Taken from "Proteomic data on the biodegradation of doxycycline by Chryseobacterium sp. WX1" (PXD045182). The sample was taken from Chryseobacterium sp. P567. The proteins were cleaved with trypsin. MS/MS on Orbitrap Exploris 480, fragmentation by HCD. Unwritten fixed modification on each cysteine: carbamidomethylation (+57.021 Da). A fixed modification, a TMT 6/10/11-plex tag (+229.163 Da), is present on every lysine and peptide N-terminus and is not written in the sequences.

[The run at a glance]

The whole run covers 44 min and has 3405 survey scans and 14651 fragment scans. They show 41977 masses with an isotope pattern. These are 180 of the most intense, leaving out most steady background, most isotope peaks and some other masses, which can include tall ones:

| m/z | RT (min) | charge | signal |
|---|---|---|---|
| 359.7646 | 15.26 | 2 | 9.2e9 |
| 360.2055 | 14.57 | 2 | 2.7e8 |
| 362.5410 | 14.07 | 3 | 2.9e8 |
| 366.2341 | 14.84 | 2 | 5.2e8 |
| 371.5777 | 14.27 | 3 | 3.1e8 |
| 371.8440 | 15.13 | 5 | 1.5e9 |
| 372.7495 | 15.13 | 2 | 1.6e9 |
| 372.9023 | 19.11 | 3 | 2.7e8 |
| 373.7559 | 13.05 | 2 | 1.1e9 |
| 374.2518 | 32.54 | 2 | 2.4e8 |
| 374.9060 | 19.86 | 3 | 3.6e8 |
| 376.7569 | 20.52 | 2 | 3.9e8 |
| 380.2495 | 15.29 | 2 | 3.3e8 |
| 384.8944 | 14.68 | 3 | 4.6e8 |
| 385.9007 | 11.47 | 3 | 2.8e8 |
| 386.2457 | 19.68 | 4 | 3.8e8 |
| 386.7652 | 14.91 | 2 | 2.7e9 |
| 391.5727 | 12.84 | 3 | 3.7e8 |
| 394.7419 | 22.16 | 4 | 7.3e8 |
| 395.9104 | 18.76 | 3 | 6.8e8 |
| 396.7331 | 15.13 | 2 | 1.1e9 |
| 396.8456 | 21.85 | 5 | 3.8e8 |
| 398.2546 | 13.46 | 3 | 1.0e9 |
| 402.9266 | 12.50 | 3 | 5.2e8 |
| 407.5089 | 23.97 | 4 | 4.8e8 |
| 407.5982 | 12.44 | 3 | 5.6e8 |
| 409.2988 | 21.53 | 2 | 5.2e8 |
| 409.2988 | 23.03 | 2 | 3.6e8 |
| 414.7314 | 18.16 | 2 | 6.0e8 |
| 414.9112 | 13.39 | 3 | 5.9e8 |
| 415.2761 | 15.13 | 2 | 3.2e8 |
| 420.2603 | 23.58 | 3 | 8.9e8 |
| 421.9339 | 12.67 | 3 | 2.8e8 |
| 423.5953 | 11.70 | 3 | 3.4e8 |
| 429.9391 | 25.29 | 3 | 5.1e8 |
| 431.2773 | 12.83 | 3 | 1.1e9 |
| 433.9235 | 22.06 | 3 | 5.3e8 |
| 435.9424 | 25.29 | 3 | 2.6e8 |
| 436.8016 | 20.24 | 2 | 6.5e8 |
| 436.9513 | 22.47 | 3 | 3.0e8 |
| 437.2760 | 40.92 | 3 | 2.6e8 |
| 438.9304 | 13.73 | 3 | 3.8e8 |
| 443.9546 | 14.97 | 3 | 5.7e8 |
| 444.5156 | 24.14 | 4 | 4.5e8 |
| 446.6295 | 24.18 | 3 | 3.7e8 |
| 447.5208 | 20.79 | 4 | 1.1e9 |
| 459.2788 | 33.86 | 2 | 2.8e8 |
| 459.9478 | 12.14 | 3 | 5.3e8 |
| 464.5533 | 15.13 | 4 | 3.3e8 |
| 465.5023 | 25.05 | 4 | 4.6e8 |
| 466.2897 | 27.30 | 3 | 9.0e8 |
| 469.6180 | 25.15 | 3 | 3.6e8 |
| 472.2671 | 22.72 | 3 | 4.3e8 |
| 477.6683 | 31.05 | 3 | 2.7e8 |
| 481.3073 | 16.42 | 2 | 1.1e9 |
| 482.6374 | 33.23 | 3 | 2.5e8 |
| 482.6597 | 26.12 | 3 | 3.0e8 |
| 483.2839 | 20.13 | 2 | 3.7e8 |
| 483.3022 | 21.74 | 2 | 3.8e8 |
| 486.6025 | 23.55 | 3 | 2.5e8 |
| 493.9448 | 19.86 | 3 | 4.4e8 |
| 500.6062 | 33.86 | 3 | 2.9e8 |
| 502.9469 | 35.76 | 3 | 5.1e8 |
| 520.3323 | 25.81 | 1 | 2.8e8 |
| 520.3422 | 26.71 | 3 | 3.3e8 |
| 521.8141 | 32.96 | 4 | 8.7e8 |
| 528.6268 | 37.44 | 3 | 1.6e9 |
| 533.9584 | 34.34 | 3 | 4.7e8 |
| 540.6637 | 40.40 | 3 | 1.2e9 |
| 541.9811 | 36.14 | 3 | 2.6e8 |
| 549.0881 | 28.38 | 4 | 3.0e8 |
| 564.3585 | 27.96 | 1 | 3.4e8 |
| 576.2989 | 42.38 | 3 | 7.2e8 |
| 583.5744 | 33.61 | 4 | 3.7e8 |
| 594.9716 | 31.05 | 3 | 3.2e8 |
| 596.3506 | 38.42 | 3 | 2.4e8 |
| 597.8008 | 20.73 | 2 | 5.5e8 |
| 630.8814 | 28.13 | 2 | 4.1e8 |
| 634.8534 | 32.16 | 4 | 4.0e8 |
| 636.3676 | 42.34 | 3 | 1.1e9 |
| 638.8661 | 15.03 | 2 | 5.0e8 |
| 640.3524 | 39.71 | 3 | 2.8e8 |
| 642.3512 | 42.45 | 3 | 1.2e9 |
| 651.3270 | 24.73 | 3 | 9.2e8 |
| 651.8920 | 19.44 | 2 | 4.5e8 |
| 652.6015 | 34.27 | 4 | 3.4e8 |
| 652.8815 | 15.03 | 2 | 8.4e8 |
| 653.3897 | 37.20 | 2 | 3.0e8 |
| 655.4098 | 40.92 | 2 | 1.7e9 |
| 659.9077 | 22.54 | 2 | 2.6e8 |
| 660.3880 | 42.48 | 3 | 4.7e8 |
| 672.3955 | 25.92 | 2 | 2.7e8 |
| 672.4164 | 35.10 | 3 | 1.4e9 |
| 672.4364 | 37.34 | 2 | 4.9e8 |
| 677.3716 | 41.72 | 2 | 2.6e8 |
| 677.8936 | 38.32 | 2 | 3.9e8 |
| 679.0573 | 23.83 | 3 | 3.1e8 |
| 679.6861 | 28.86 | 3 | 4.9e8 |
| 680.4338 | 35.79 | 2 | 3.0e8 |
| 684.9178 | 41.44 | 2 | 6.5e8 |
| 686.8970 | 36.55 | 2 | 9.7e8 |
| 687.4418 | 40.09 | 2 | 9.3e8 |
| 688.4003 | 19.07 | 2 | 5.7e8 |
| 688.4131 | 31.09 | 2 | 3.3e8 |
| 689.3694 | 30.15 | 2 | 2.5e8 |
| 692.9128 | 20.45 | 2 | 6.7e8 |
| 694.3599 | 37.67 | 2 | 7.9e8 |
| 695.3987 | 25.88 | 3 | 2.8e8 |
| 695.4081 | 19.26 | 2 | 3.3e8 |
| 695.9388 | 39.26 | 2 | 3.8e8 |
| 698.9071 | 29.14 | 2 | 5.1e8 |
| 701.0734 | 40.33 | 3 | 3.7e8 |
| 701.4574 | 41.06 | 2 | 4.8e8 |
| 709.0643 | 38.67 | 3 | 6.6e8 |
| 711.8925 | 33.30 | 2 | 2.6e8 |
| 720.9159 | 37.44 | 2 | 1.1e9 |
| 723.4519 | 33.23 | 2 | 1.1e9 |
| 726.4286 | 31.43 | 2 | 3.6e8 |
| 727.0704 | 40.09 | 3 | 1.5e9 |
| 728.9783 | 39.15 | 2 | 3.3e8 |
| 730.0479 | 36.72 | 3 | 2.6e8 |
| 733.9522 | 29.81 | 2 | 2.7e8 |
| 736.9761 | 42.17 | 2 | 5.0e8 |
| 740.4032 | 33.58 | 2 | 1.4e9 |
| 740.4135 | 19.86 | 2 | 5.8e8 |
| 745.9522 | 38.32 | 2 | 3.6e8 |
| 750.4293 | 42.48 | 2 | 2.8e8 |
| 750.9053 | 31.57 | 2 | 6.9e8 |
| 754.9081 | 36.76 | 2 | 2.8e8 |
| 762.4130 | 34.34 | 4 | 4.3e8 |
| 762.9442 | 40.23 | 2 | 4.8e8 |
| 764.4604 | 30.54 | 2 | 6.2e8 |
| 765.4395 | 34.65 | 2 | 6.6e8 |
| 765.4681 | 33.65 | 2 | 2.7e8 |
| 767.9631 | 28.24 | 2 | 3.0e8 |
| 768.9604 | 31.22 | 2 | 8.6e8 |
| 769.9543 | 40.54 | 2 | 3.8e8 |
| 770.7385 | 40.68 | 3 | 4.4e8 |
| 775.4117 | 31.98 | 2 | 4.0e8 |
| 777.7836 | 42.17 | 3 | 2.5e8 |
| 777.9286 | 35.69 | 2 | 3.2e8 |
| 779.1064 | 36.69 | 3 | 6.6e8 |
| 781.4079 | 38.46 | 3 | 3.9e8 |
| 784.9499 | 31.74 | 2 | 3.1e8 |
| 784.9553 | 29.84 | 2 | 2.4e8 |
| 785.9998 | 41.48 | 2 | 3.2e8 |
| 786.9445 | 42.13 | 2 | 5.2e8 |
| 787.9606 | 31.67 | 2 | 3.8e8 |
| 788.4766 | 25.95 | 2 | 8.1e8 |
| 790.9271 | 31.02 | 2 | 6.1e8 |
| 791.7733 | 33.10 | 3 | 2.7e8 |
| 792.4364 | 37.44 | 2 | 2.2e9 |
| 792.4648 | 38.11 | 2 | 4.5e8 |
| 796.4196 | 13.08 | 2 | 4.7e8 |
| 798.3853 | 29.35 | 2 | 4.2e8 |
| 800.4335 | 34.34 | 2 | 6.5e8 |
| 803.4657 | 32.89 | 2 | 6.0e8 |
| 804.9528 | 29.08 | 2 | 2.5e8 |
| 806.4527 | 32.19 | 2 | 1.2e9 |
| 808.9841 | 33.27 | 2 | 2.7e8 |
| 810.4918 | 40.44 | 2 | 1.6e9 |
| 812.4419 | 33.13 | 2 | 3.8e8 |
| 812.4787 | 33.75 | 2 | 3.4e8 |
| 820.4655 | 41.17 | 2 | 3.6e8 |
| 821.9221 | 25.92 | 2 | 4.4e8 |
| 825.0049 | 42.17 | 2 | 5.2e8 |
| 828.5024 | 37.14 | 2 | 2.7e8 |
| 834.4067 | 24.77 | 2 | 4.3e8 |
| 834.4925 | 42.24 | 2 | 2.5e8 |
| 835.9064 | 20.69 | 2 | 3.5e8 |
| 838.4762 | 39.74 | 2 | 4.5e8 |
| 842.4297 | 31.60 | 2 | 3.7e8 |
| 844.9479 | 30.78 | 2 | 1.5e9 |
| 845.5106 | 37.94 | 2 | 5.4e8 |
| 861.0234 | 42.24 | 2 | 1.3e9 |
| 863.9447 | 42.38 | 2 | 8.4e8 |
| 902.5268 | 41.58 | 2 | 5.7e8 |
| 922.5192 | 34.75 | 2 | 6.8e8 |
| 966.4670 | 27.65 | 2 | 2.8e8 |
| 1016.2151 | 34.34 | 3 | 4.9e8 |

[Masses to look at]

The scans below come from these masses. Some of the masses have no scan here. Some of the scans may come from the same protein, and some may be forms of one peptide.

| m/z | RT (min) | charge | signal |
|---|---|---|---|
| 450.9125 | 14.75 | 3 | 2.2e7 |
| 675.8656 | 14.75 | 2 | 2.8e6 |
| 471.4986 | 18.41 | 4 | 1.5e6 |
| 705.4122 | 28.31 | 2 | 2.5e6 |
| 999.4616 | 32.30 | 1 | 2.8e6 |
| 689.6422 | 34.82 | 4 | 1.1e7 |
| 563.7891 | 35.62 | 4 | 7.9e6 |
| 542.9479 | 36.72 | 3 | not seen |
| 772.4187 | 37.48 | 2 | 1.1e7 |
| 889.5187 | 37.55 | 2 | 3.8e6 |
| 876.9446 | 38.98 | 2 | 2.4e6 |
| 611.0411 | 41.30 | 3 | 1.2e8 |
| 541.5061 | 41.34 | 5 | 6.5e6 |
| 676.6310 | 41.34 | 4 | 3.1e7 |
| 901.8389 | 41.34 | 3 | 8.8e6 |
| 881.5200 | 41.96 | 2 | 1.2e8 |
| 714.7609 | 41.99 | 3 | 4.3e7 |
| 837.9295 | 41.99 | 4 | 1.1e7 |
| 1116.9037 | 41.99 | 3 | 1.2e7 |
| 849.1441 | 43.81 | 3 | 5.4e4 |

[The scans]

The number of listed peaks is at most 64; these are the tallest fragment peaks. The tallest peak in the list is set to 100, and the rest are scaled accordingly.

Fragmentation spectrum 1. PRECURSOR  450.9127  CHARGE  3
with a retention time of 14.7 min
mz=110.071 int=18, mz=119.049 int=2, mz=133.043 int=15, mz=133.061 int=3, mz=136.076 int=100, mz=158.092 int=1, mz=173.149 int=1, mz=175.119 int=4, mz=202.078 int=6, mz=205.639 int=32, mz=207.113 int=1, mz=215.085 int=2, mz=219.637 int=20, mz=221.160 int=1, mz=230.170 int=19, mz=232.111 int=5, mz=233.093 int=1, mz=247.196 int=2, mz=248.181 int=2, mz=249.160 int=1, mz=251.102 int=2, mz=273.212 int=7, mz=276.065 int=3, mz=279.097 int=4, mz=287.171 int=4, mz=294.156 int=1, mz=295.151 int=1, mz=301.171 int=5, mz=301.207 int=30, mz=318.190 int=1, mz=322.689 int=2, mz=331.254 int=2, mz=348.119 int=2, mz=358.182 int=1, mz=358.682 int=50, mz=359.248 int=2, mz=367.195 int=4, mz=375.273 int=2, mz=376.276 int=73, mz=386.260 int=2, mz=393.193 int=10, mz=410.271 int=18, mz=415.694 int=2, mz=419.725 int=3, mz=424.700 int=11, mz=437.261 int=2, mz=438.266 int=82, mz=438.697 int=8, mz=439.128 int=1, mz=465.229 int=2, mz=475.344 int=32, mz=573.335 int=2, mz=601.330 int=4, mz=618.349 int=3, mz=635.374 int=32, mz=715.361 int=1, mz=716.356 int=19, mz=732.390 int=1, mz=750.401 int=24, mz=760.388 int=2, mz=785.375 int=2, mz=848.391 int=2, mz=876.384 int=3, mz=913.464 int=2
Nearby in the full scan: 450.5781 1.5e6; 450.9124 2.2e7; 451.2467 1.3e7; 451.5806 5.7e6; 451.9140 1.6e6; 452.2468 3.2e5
Assigned peaks:
376.276	y(1)
475.344	y(2)
635.374	y(3)
318.190	y(3)^2
750.401	y(4)
913.464	y(5)
301.207	b(1)
438.266	b(2)
219.637	b(2)^2
601.330	b(3)
301.171	b(3)^2
716.356	b(4)
358.682	b(4)^2
876.384	b(5)
438.697	b(5)^2
359.248	y(1)-NH3
618.349	y(3)-NH3
732.390	y(4)-H2O
367.195	y(4)-NH3^2
273.212	a(1)
410.271	a(2)
573.335	a(3)
848.391	a(5)
251.102	int(YD-CO)
276.065	int(DC)
279.097	int(YD)
439.128	int(YDC)
110.071	imm(H)
133.043	imm(C(cam))
136.076	imm(Y)
230.170	tag ion
Ranking:
1) AHYDCVK (confidence 0.99)
From: Alpha/beta hydrolase (EU348_11035, A0A411DMU1, Chryseobacterium indologenes)

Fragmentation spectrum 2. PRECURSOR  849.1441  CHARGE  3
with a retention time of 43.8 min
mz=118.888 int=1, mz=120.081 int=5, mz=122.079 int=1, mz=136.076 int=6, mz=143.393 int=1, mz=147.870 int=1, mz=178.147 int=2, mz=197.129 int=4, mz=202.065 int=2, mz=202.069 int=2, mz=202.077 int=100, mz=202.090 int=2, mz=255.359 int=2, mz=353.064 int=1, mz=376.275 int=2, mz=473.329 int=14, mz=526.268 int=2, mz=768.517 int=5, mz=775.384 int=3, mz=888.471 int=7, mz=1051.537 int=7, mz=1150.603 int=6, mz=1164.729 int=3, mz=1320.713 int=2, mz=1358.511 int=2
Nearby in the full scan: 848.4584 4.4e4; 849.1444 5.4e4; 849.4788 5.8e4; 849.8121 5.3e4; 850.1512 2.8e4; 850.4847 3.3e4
Assigned peaks:
376.275	y(1)
473.329	y(2)
768.517	y(5)
775.384	b(5)
888.471	b(6)
1051.537	b(7)
1150.603	b(8)
1320.713	b(10)
120.081	imm(F)
136.076	imm(Y)
Ranking:
1) LMDEGIYVIGFFYPVVPK (confidence 0.90)
From: 2-amino-3-ketobutyrate coenzyme A ligase (kbl, A0A0N1KTB3, Chryseobacterium indologenes)

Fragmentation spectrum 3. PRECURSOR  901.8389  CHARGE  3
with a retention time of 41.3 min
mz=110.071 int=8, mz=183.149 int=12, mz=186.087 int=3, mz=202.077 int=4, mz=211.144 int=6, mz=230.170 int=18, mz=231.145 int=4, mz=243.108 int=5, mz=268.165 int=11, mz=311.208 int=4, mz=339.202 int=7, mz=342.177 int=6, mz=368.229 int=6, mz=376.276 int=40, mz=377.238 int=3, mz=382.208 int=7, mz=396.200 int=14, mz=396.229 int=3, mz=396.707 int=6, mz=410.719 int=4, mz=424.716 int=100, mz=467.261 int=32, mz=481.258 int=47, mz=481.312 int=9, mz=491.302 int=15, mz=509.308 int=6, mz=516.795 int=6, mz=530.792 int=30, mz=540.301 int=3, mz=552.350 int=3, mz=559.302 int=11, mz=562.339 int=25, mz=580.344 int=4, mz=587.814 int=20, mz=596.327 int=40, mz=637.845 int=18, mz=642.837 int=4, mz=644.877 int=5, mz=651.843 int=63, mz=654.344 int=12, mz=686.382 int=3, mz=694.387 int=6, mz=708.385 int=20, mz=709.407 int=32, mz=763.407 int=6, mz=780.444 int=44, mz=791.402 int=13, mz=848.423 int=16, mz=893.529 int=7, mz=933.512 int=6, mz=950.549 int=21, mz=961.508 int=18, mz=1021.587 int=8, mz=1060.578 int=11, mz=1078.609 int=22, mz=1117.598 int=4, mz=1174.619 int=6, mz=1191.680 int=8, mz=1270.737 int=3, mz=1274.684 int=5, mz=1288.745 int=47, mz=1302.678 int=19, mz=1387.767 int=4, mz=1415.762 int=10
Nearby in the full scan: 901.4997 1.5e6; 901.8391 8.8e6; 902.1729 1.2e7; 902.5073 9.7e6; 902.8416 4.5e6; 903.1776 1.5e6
Assigned peaks:
376.276	y(1)
491.302	y(2)
562.339	y(3)
709.407	y(4)
780.444	y(5)
893.529	y(6)
950.549	y(7)
1021.587	y(8)
1078.609	y(9)
1288.745	y(11)
644.877	y(11)^2
377.238	b(1)
540.301	b(2)
654.344	b(4)
791.402	b(5)
848.423	b(6)
424.716	b(6)^2
961.508	b(7)
481.258	b(7)^2
1060.578	b(8)
530.792	b(8)^2
1117.598	b(9)
559.302	b(9)^2
1174.619	b(10)
587.814	b(10)^2
1302.678	b(11)
651.843	b(11)^2
1415.762	b(12)
708.385	b(12)^2
382.208	y(5)-NH3^2
467.261	y(7)-NH3^2
1270.737	y(11)-H2O
642.837	b(11)-H2O^2
763.407	a(5)
933.512	a(7)
1274.684	a(11)
1387.767	a(12)
183.149	int(IP-CO)
186.087	int(GQ)
211.144	int(IP)
243.108	int(GGQ)
268.165	int(PLG)
339.202	int(QIP)
342.177	int(VGGQ)
509.308	int(PLGAGI)
110.071	imm(H)
230.170	tag ion
Ranking:
1) FYGGHGIVGGQIPLGAGIAFADK (confidence 0.99)
From: Pyruvate dehydrogenase E1 component subunit alpha (pdhA, A0A411DTJ5, Chryseobacterium indologenes)

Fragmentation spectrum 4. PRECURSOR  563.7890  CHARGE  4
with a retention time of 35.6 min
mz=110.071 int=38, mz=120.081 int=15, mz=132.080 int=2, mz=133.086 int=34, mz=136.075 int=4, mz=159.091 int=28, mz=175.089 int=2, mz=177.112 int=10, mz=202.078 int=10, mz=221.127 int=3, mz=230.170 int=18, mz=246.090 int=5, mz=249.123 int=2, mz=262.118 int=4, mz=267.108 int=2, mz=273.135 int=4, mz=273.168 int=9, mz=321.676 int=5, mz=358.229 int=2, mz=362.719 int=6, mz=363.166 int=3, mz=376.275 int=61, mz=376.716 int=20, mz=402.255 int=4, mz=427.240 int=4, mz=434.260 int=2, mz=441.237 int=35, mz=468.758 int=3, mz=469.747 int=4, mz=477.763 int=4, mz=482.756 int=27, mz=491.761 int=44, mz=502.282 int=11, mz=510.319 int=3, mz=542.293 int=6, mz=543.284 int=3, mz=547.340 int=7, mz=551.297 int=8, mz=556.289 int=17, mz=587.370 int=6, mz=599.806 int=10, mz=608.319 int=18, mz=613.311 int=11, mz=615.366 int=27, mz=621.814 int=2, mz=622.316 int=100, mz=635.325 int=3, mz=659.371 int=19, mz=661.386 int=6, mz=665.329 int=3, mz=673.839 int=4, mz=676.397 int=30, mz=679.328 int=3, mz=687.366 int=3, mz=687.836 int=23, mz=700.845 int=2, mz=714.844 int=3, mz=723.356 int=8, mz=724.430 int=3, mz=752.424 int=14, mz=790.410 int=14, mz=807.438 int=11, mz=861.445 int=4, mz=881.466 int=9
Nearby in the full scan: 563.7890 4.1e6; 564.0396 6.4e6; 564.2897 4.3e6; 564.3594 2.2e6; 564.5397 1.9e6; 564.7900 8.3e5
Assigned peaks:
376.275	y(1)
676.397	y(3)
807.438	y(4)
358.229	b(1)
502.282	b(3)
615.366	b(4)
752.424	b(5)
376.716	b(5)^2
881.466	b(6)
441.237	b(6)^2
491.761	b(7)^2
622.316	b(9)^2
687.836	b(10)^2
723.356	b(11)^2
273.168	y(2)-NH3^2
659.371	y(3)-NH3
790.410	y(4)-NH3
861.445	y(5)-NH3
482.756	b(7)-H2O^2
556.289	b(8)-H2O^2
679.328	b(10)-NH3^2
714.844	b(11)-NH3^2
587.370	a(4)
724.430	a(5)
221.127	int(TF-CO)
246.090	int(NM)
249.123	int(TF)
262.118	int(FN)
267.108	int(HE)
363.166	int(TFN)
110.071	imm(H)
120.081	imm(F)
159.091	imm(W)
230.170	tag ion
Ranking:
1) QGSLHETFNMAMNWK (confidence 0.99)
From: Pyruvate dehydrogenase E1 component subunit alpha (pdhA, A0A411DTJ5, Chryseobacterium indologenes)

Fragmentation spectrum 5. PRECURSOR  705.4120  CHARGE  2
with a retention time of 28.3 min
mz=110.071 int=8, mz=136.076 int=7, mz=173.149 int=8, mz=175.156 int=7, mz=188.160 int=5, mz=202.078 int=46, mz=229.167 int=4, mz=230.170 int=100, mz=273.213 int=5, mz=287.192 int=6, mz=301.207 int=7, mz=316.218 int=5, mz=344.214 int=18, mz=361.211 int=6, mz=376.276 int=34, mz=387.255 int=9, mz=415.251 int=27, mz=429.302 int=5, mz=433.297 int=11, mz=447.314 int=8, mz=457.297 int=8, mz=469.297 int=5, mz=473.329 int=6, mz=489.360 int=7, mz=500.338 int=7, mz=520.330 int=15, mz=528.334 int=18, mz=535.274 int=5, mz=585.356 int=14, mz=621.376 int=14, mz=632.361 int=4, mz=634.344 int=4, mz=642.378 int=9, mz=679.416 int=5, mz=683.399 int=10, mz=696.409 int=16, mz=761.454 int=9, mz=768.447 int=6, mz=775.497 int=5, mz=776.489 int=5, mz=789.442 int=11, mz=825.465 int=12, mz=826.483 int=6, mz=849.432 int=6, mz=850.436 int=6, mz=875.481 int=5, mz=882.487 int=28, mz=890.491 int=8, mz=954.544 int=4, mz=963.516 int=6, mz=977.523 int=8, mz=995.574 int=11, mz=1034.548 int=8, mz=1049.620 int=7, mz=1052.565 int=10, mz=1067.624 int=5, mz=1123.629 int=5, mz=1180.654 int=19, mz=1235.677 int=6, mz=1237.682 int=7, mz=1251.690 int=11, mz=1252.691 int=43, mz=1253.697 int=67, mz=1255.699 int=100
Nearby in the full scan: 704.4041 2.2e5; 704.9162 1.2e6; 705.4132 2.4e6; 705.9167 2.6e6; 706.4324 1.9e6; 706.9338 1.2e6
Assigned peaks:
376.276	y(1)
433.297	y(2)
520.330	y(3)
621.376	y(4)
768.447	y(5)
825.465	y(6)
882.487	y(7)
995.574	y(8)
1123.629	y(10)
287.192	b(1)
344.214	b(2)
415.251	b(3)
528.334	b(4)
585.356	b(5)
642.378	b(6)
789.442	b(7)
890.491	b(8)
977.523	b(9)
1034.548	b(10)
316.218	a(2)
387.255	a(3)
500.338	a(4)
761.454	a(7)
696.409	precursor-H2O^2
230.170	tag ion
Ranking:
1) GGALGGFTSGK (confidence 0.99)
From: 2-amino-3-ketobutyrate coenzyme A ligase (kbl, A0A0N1KTB3, Chryseobacterium indologenes)

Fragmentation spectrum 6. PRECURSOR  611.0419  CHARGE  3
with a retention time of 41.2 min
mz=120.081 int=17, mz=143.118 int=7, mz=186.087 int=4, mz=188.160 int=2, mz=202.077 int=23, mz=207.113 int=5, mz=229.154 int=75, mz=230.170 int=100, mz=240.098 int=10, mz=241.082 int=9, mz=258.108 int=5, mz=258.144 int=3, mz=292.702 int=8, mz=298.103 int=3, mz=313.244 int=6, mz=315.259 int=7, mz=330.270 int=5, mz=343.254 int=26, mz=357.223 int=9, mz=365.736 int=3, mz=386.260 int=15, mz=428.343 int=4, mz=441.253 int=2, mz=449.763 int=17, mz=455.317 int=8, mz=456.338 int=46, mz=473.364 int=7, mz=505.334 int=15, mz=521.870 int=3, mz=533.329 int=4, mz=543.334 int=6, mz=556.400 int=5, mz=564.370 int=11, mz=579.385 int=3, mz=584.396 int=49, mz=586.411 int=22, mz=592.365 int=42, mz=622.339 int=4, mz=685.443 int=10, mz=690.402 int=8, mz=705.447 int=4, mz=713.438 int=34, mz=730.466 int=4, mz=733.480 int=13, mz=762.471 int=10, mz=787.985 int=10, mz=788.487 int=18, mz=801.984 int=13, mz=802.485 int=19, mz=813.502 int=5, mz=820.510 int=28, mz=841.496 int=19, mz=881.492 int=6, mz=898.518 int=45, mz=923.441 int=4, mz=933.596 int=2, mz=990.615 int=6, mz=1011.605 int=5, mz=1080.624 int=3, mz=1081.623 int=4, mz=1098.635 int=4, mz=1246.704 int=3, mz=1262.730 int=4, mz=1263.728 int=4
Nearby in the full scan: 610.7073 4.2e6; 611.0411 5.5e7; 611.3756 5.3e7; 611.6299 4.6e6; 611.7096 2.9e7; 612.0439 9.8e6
Assigned peaks:
229.154	y(2)
586.411	y(3)
733.480	y(4)
820.510	y(5)
933.596	y(6)
990.615	y(7)
343.254	b(1)
456.338	b(2)
584.396	b(3)
713.438	b(4)
841.496	b(5)
898.518	b(6)
1011.605	b(7)
1098.635	b(8)
801.984	b(10)^2
881.492	b(6)-NH3
1080.624	b(8)-H2O
315.259	a(1)
428.343	a(2)
556.400	a(3)
685.443	a(4)
813.502	a(5)
186.087	int(QG)
240.098	int(QE-H2O)
258.108	int(QE)
258.144	int(GLS)
455.317	int(KP)
505.334	int(FK)
592.365	int(SFK)
705.447	int(LSFK)
120.081	imm(F)
230.170	tag ion
802.485	b(10)^2+i
1081.623	b(8)-H2O+i
Ranking:
1) LLQEQGLSFKPI (confidence 0.99)
From: Pyridoxal phosphate-dependent aminotransferase family protein (EU348_11290, A0A411DMY8, Chryseobacterium indologenes)

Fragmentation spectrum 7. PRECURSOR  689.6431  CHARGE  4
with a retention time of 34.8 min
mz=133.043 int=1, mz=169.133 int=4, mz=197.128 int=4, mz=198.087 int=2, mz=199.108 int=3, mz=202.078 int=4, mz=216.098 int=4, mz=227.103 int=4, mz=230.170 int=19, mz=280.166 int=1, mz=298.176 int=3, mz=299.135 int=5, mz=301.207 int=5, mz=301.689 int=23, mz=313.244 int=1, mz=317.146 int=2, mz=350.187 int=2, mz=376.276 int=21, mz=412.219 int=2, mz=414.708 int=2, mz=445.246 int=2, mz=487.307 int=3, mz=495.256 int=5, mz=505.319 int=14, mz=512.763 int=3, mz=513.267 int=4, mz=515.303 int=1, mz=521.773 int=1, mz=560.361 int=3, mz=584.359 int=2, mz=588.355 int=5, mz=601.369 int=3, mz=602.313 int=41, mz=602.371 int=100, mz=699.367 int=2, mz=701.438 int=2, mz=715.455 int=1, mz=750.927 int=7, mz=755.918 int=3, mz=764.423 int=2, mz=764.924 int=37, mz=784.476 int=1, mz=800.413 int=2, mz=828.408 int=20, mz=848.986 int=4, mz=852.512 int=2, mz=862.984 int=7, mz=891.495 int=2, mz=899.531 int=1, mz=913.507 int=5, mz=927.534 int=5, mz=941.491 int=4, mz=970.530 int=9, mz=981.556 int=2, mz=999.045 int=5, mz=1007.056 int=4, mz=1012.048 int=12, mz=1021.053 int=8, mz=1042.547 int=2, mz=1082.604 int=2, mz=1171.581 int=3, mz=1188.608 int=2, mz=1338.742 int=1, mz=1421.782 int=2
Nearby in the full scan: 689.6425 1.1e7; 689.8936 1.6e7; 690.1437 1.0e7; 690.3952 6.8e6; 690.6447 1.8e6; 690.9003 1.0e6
Assigned peaks:
376.276	y(1)
505.319	y(2)
602.371	y(3)
301.689	y(3)^2
715.455	y(4)
301.207	b(1)
602.313	b(3)
699.367	b(4)
828.408	b(5)
941.491	b(6)
1042.547	b(7)
1171.581	b(8)
764.924	b(9)^2
862.984	b(11)^2
913.507	b(12)^2
970.530	b(13)^2
1021.053	b(14)^2
487.307	y(2)-H2O
584.359	y(3)-H2O
784.476	y(10)-NH3^2
755.918	b(9)-H2O^2
1012.048	b(14)-H2O^2
800.413	a(5)
169.133	int(PV-CO)
197.128	int(PV)
198.087	int(TN-H2O)
199.108	int(PE-CO)
216.098	int(TN)
227.103	int(PE)
280.166	int(PVT-H2O)
298.176	int(PVT)
299.135	int(TNT-H2O)
317.146	int(TNT)
412.219	int(PVTN)
513.267	int(PVTNT)
588.355	int(TEK)
701.438	int(LTEK)
927.534	int(PELTEK)
230.170	tag ion
Ranking:
1) AWDPELTEKPVTNTIPEK (confidence 0.99)
From: ATP-dependent zinc metalloprotease FtsH (hflB, A0A411DRB5, Chryseobacterium indologenes)

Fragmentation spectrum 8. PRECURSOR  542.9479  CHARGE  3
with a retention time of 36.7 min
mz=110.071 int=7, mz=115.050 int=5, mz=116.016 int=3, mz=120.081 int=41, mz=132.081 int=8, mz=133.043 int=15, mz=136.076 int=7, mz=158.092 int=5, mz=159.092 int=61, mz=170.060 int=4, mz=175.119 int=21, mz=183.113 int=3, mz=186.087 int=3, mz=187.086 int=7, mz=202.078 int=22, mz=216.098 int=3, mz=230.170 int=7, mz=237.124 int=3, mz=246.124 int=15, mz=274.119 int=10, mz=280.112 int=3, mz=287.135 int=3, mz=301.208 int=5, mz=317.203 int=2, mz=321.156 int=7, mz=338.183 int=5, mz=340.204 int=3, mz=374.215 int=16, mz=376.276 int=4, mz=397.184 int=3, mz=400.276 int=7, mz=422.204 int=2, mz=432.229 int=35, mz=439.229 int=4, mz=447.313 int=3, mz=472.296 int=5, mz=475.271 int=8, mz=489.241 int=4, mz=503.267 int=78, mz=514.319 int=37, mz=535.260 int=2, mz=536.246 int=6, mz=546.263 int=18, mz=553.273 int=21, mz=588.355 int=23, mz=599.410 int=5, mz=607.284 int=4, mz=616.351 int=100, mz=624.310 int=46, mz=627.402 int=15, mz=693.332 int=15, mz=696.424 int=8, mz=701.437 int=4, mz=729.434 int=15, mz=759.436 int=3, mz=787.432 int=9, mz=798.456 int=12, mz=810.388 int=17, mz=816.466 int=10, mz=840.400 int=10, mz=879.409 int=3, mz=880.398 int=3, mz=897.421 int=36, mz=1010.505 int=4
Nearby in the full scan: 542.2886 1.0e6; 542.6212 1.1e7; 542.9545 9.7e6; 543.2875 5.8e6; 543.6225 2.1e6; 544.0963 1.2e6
Assigned peaks:
175.119	y(1)
374.215	y(4)
489.241	y(5)
546.263	y(6)
693.332	y(7)
840.400	y(8)
301.208	b(1)
400.276	b(2)
514.319	b(3)
627.402	b(4)
787.432	b(5)
158.092	y(1)-NH3
599.410	a(4)
759.436	a(5)
120.081	imm(F)
133.043	imm(C(cam))
230.170	tag ion
Ranking:
1) AVNICFFGDGAAR (confidence 0.99)
From: Pyruvate dehydrogenase E1 component subunit alpha (pdhA, A0A411DTJ5, Chryseobacterium indologenes)

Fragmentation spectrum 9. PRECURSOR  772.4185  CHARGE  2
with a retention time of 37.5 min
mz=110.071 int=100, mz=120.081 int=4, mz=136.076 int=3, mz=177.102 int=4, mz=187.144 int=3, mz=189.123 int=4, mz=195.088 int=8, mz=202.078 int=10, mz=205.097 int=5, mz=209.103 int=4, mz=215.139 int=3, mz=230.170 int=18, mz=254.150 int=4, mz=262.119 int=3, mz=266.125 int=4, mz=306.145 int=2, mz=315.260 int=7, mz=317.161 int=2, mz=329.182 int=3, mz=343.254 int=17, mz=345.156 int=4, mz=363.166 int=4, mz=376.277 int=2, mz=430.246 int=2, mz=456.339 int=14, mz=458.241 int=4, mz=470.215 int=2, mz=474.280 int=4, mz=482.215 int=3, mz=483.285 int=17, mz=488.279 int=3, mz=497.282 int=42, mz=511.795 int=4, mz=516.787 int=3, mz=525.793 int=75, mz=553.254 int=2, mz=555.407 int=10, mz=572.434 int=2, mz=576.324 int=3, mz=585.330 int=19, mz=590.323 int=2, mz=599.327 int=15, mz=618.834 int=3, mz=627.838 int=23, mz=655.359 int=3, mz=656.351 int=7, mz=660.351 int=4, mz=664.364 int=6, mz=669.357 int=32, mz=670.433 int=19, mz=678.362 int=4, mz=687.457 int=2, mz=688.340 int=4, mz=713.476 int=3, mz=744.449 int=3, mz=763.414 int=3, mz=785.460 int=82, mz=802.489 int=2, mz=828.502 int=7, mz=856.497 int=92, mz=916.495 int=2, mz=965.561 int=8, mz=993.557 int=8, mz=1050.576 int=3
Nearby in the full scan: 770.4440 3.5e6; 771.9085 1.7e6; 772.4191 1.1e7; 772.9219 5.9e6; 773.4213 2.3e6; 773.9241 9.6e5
Assigned peaks:
189.123	y(2)
688.340	y(7)
343.254	b(1)
456.339	b(2)
555.407	b(3)
670.433	b(4)
785.460	b(5)
856.497	b(6)
993.557	b(7)
497.282	b(7)^2
1050.576	b(8)
525.793	b(8)^2
599.327	b(9)^2
627.838	b(10)^2
678.362	b(11)^2
329.182	y(4)-H2O
488.279	b(7)-H2O^2
516.787	b(8)-H2O^2
590.323	b(9)-H2O^2
618.834	b(10)-H2O^2
669.357	b(11)-H2O^2
315.260	a(1)
828.502	a(6)
965.561	a(7)
763.414	precursor-H2O^2
177.102	int(GF-CO)
187.144	int(TL-CO)
195.088	int(HG)
205.097	int(GF)
209.103	int(AH)
215.139	int(TL)
262.119	int(GFG)
266.125	int(AHG)
306.145	int(FGT)
363.166	int(GFGT)
110.071	imm(H)
120.081	imm(F)
230.170	tag ion
Ranking:
1) LLVDDAHGFGTLG (confidence 0.99)
From: Pyridoxal phosphate-dependent aminotransferase family protein (EU348_11290, A0A411DMY8, Chryseobacterium indologenes)

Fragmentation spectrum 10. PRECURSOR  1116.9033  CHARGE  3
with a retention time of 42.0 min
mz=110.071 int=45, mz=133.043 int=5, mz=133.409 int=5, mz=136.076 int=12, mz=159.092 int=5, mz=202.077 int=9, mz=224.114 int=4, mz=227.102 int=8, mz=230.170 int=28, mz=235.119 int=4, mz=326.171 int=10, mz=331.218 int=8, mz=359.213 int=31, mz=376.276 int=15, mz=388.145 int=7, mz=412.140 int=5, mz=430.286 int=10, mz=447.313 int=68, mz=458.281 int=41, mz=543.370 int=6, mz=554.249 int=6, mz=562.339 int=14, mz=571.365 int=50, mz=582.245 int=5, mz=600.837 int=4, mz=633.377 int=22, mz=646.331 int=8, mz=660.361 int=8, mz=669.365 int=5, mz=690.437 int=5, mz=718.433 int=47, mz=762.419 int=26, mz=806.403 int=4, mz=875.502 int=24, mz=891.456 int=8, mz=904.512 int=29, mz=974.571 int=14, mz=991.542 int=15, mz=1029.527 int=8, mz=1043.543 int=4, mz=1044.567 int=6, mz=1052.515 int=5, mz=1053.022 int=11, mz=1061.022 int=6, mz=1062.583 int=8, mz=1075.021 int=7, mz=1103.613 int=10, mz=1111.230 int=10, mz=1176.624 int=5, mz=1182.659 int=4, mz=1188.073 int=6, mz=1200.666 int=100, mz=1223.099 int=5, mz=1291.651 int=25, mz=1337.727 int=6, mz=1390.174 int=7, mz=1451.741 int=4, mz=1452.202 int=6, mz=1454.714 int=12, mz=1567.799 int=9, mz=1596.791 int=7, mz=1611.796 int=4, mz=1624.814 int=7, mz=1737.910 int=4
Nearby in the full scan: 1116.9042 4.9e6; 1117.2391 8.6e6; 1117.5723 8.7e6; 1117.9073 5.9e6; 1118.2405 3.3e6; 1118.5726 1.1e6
Assigned peaks:
376.276	y(1)
447.313	y(2)
562.339	y(3)
633.377	y(4)
762.419	y(5)
875.502	y(6)
974.571	y(7)
1103.613	y(8)
1200.666	y(9)
600.837	y(9)^2
1337.727	y(10)
669.365	y(10)^2
1611.796	y(12)
806.403	y(12)^2
891.456	y(14)^2
1029.527	y(16)^2
1223.099	y(20)^2
359.213	b(1)
458.281	b(2)
571.365	b(3)
718.433	b(4)
904.512	b(5)
991.542	b(6)
1062.583	b(7)
1176.624	b(8)
1291.651	b(9)
1454.714	b(10)
1567.799	b(11)
1624.814	b(12)
1737.910	b(13)
1075.021	b(16)^2
1188.073	b(18)^2
1182.659	y(9)-H2O
660.361	y(10)-H2O^2
1044.567	b(7)-H2O
331.218	a(1)
430.286	a(2)
543.370	a(3)
690.437	a(4)
1111.230	precursor-NH3^3
227.102	int(PE)
235.119	int(HP)
326.171	int(PEV)
388.145	int(SAND)
412.140	int(CNH)
110.071	imm(H)
133.043	imm(C(cam))
136.076	imm(Y)
159.092	imm(W)
230.170	tag ion
Ranking:
1) EVIFWSANDYLGLCNHPEVIEADAK (confidence 0.99)
From: Pyridoxal phosphate-dependent aminotransferase family protein (EU348_11290, A0A411DMY8, Chryseobacterium indologenes)

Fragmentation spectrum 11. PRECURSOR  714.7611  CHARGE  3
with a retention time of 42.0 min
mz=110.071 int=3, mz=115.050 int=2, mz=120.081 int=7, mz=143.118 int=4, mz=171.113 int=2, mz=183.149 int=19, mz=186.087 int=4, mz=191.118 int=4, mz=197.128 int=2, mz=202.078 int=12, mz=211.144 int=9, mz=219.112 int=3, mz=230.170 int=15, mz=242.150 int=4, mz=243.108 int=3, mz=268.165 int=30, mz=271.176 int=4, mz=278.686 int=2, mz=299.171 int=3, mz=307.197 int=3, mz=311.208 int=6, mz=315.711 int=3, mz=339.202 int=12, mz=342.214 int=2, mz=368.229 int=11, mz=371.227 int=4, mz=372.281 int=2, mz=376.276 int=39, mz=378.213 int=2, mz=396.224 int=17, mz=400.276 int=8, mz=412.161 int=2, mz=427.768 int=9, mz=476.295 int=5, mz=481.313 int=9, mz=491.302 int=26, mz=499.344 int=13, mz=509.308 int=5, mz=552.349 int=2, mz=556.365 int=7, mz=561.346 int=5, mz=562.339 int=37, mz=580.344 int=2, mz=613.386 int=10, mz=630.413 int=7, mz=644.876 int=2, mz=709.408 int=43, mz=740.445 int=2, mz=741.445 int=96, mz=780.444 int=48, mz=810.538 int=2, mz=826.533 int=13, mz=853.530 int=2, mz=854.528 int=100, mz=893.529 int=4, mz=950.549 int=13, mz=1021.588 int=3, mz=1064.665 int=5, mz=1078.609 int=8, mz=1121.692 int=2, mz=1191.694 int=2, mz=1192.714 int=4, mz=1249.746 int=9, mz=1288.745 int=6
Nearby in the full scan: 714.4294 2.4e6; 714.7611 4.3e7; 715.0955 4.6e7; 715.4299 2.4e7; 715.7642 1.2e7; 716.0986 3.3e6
Relative to scan 3, this peptide measures about 561.23 Da lighter. The peaks in common include scan 3's y(4), y(5), y(6), y(7), y(8), y(9), y(11) and y(11)^2. Moved by the same mass: scan 3's b(7) to 400.276 (b(2) here), b(8) to 499.344 (b(3) here), b(9) to 556.365 (b(4) here), b(10) to 613.386 (b(5) here), b(11) to 741.445 (b(6) here).
Assigned peaks:
376.276	y(1)
491.302	y(2)
562.339	y(3)
709.408	y(4)
780.444	y(5)
893.529	y(6)
950.549	y(7)
1021.588	y(8)
1078.609	y(9)
1191.694	y(10)
1288.745	y(11)
644.876	y(11)^2
400.276	b(2)
499.344	b(3)
556.365	b(4)
613.386	b(5)
741.445	b(6)
854.528	b(7)
1064.665	b(9)
1121.692	b(10)
1192.714	b(11)
1249.746	b(12)
372.281	a(2)
826.533	a(7)
115.050	int(GG)
143.118	int(LG-CO)
171.113	int(LG)
183.149	int(IP-CO)
186.087	int(GQ)
191.118	int(AF-CO)
211.144	int(IP)
219.112	int(AF)
242.150	int(QI)
243.108	int(GGQ)
268.165	int(PLG)
299.171	int(GQI)
339.202	int(QIP)
396.224	int(GQIP)
509.308	int(PLGAGI)
120.081	imm(F)
230.170	tag ion
Ranking:
1) GIVGGQIPLGAGIAFADK (confidence 0.99)
From: Pyruvate dehydrogenase E1 component subunit alpha (pdhA, A0A411DTJ5, Chryseobacterium indologenes)

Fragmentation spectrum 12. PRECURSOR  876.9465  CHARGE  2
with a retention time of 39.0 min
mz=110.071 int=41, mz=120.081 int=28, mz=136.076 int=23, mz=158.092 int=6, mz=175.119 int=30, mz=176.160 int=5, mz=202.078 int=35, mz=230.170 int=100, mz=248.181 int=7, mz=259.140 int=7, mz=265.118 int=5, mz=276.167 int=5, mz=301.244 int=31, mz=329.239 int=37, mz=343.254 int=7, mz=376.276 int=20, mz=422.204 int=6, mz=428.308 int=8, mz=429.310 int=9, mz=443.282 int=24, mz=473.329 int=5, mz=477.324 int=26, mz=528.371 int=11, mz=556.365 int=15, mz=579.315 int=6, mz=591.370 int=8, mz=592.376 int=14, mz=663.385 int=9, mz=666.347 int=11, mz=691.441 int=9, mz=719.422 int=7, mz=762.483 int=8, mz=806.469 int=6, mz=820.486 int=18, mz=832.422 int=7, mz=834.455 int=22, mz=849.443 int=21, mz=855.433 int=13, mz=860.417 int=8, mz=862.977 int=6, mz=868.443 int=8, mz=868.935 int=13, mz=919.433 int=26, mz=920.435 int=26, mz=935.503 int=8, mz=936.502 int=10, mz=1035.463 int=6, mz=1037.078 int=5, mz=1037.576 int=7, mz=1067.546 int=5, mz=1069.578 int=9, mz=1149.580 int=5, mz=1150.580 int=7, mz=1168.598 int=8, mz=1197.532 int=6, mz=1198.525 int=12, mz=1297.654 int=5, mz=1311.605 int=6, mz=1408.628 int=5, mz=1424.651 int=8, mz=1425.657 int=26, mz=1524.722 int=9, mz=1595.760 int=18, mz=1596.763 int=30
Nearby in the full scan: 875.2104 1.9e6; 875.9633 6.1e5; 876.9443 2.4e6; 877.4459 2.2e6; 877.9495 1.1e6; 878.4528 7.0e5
Assigned peaks:
175.119	y(1)
276.167	y(2)
919.433	y(7)
1197.532	y(9)
1424.651	y(11)
329.239	b(1)
443.282	b(2)
556.365	b(3)
719.422	b(4)
834.455	b(5)
935.503	b(6)
158.092	y(1)-NH3
259.140	y(2)-NH3
422.204	y(3)-NH3
1149.580	b(8)-H2O
301.244	a(1)
528.371	a(3)
120.081	imm(F)
136.076	imm(Y)
230.170	tag ion
920.435	y(7)+i
936.502	b(6)+i
1150.580	b(8)-H2O+i
Ranking:
1) VNLYDTMTFYTR (confidence 0.99)
From: Apolipoprotein N-acyltransferase (lnt, A0A411DK66, Chryseobacterium indologenes)

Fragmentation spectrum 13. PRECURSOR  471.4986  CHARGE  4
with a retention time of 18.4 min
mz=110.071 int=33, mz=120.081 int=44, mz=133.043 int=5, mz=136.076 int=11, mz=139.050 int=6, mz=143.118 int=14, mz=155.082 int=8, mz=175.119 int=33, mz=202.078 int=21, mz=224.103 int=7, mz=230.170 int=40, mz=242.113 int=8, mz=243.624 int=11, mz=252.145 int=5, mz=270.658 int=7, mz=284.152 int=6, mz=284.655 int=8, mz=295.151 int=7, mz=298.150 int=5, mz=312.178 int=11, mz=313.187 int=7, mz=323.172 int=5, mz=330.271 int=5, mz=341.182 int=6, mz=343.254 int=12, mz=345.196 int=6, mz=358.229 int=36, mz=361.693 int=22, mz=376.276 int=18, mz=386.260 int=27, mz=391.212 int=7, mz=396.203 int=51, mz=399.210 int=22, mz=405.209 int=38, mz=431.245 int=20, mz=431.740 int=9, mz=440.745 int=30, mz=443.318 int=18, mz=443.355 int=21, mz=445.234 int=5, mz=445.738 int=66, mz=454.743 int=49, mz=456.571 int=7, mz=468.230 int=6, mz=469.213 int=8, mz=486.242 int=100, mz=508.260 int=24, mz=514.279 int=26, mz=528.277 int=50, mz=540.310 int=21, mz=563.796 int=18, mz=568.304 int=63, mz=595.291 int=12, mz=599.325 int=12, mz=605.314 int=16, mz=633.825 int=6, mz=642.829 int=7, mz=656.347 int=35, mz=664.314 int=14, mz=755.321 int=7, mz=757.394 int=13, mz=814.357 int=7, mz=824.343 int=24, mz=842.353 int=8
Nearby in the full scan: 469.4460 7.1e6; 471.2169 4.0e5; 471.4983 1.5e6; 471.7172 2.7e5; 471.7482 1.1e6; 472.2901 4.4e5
Assigned peaks:
175.119	y(1)
312.178	y(2)
399.210	y(3)
486.242	y(4)
243.624	y(4)^2
599.325	y(5)
656.347	y(6)
757.394	y(7)
431.245	b(2)
568.304	b(3)
284.655	b(3)^2
361.693	b(5)^2
405.209	b(6)^2
454.743	b(7)^2
528.277	b(8)^2
563.796	b(9)^2
642.829	b(11)^2
295.151	y(2)-NH3
468.230	y(4)-H2O
469.213	y(4)-NH3
396.203	b(6)-H2O^2
445.738	b(7)-H2O^2
605.314	b(10)-H2O^2
633.825	b(11)-H2O^2
540.310	a(3)
155.082	int(PG)
224.103	int(PGS-H2O)
242.113	int(PGS)
341.182	int(PGSV)
110.071	imm(H)
120.081	imm(F)
230.170	tag ion
Ranking:
1) SNHPGSVFATGISSHR (confidence 0.99)
From: Apolipoprotein N-acyltransferase (lnt, A0A411DK66, Chryseobacterium indologenes)

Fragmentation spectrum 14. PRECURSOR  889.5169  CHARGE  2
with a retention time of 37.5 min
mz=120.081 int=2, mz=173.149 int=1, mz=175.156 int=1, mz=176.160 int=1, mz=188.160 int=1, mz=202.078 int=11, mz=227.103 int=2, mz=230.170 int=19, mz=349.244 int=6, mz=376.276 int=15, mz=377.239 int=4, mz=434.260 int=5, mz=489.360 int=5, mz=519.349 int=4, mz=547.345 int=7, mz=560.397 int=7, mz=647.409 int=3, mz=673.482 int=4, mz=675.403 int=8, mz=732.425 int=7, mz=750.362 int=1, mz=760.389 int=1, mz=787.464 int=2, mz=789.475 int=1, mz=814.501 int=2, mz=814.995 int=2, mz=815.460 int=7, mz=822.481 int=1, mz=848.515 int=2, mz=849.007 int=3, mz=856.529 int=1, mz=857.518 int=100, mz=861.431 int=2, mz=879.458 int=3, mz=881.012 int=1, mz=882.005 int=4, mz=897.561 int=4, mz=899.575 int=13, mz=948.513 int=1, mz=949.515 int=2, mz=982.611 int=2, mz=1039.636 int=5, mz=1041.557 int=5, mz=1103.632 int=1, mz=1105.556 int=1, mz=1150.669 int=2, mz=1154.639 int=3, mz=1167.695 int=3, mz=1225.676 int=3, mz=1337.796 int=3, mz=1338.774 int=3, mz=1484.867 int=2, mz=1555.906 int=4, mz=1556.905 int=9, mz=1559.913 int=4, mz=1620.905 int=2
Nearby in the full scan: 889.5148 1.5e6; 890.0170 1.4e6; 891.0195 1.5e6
Assigned peaks:
376.276	y(1)
489.360	y(2)
560.397	y(3)
673.482	y(4)
899.575	y(6)
1103.632	y(8)
377.239	b(1)
434.260	b(2)
547.345	b(3)
675.403	b(4)
732.425	b(5)
879.458	b(6)
1105.556	b(8)
982.611	y(7)-CH4SO
1039.636	y(8)-CH4SO
1167.695	y(9)-CH4SO
1337.796	y(11)-CH4SO
815.460	b(6)-CH4SO
1041.557	b(8)-CH4SO
1154.639	b(9)-CH4SO
1225.676	b(10)-CH4SO
349.244	a(1)
519.349	a(3)
647.409	a(4)
857.518	precursor-CH4SO^2
881.012	precursor-NH3^2
120.081	imm(F)
230.170	tag ion
Ranking:
1) FGLQGM(ox)PEIALK (confidence 0.99)
From: SRPBCC family protein (EU348_03550, A0A411DIT5, Chryseobacterium indologenes)

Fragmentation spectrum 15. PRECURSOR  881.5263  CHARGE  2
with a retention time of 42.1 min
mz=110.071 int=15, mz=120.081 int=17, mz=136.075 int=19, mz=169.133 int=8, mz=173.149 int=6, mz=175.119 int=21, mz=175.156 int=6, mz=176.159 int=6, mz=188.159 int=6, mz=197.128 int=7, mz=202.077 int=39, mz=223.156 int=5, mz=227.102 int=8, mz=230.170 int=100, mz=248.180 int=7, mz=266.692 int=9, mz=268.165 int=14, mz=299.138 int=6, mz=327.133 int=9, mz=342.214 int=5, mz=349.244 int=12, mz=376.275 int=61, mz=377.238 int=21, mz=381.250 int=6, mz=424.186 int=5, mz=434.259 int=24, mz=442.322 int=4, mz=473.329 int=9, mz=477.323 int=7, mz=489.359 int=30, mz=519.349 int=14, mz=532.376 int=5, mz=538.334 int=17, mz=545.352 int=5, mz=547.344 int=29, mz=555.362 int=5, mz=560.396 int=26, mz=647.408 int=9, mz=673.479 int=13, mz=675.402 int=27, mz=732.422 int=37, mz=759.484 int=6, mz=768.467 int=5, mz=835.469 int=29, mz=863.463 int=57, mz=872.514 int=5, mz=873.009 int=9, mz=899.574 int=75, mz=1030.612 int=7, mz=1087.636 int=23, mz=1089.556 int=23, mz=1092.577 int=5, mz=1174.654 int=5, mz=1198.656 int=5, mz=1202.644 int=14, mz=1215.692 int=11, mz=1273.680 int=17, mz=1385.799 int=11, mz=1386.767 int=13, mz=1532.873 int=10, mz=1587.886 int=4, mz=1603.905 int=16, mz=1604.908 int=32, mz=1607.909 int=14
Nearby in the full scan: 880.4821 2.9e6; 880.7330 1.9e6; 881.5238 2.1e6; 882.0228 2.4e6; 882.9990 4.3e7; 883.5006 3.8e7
Compared with scan 14, this peptide measures about 15.98 Da lighter. Recurring here: that scan's b(3), b(4), b(5), y(1), y(2), y(3), y(4) and y(6). Moved by the same mass: that scan's b(6) to 863.463, b(8) to 1089.556, y(8) to 1087.636.
Assigned peaks:
376.275	y(1)
489.359	y(2)
560.396	y(3)
673.479	y(4)
899.574	y(6)
1030.612	y(7)
1087.636	y(8)
1215.692	y(9)
1385.799	y(11)
377.238	b(1)
434.259	b(2)
547.344	b(3)
675.402	b(4)
732.422	b(5)
863.463	b(6)
1089.556	b(8)
1202.644	b(9)
1273.680	b(10)
1386.767	b(11)
349.244	a(1)
519.349	a(3)
647.408	a(4)
835.469	a(6)
1174.654	a(9)
872.514	precursor-H2O^2
873.009	precursor-NH3^2
227.102	int(PE)
120.081	imm(F)
230.170	tag ion
Ranking:
1) FGLQGMPEIALK (confidence 0.90)
From: SRPBCC family protein (EU348_03550, A0A411DIT5, Chryseobacterium indologenes)

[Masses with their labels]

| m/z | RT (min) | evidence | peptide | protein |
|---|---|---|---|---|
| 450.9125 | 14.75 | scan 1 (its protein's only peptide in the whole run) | AHYDCVK | Alpha/beta hydrolase (A0A411DMU1) (rests on one peptide) |
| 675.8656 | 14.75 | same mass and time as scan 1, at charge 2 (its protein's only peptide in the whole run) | AHYDCVK | Alpha/beta hydrolase (A0A411DMU1) (rests on one peptide) |
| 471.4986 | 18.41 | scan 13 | SNHPGSVFATGISSHR | lnt |
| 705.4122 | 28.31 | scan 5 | GGALGGFTSGK | kbl |
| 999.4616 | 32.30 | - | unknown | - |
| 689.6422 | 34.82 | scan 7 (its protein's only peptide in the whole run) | AWDPELTEKPVTNTIPEK | hflB (rests on one peptide) |
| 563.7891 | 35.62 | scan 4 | QGSLHETFNMAMNWK | pdhA |
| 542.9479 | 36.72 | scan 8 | AVNICFFGDGAAR | pdhA |
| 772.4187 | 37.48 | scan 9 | LLVDDAHGFGTLG | Pyridoxal phosphate-dependent aminotransferase family protein (A0A411DMY8) |
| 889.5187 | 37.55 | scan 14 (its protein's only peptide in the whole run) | FGLQGM(ox)PEIALK | SRPBCC family protein (A0A411DIT5) (rests on one peptide) |
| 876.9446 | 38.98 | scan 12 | VNLYDTMTFYTR | lnt |
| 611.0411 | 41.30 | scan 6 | LLQEQGLSFKPI | Pyridoxal phosphate-dependent aminotransferase family protein (A0A411DMY8) |
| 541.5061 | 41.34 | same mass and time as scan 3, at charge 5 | FYGGHGIVGGQIPLGAGIAFADK | pdhA |
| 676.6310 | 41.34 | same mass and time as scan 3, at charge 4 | FYGGHGIVGGQIPLGAGIAFADK | pdhA |
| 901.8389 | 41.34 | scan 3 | FYGGHGIVGGQIPLGAGIAFADK | pdhA |
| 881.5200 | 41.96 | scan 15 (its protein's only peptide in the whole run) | FGLQGMPEIALK | SRPBCC family protein (A0A411DIT5) (rests on one peptide) |
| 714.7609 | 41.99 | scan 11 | GIVGGQIPLGAGIAFADK | pdhA |
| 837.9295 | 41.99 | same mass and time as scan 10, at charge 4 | EVIFWSANDYLGLCNHPEVIEADAK | Pyridoxal phosphate-dependent aminotransferase family protein (A0A411DMY8) |
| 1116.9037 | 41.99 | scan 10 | EVIFWSANDYLGLCNHPEVIEADAK | Pyridoxal phosphate-dependent aminotransferase family protein (A0A411DMY8) |
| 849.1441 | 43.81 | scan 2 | LMDEGIYVIGFFYPVVPK | kbl |

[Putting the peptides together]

- Scans 2 and 5: 2 peptides of 2-amino-3-ketobutyrate coenzyme A ligase (kbl, A0A0N1KTB3, Chryseobacterium indologenes). These scans cover residues 247-257 and 345-362 of its 398 residues.
- Scans 3, 4, 8 and 11: 4 peptides of Pyruvate dehydrogenase E1 component subunit alpha (pdhA, A0A411DTJ5, Chryseobacterium indologenes). These scans cover residues 111-133 and 139-166 of its 333 residues.
- Scans 6, 9 and 10: 3 peptides of Pyridoxal phosphate-dependent aminotransferase family protein (EU348_11290, A0A411DMY8, Chryseobacterium indologenes). These scans cover residues 45-69, 213-225 and 413-424 of its 424 residues.
- Scans 12 and 13: 2 peptides of Apolipoprotein N-acyltransferase (lnt, A0A411DK66, Chryseobacterium indologenes). These scans cover residues 301-316 and 501-512 of its 544 residues.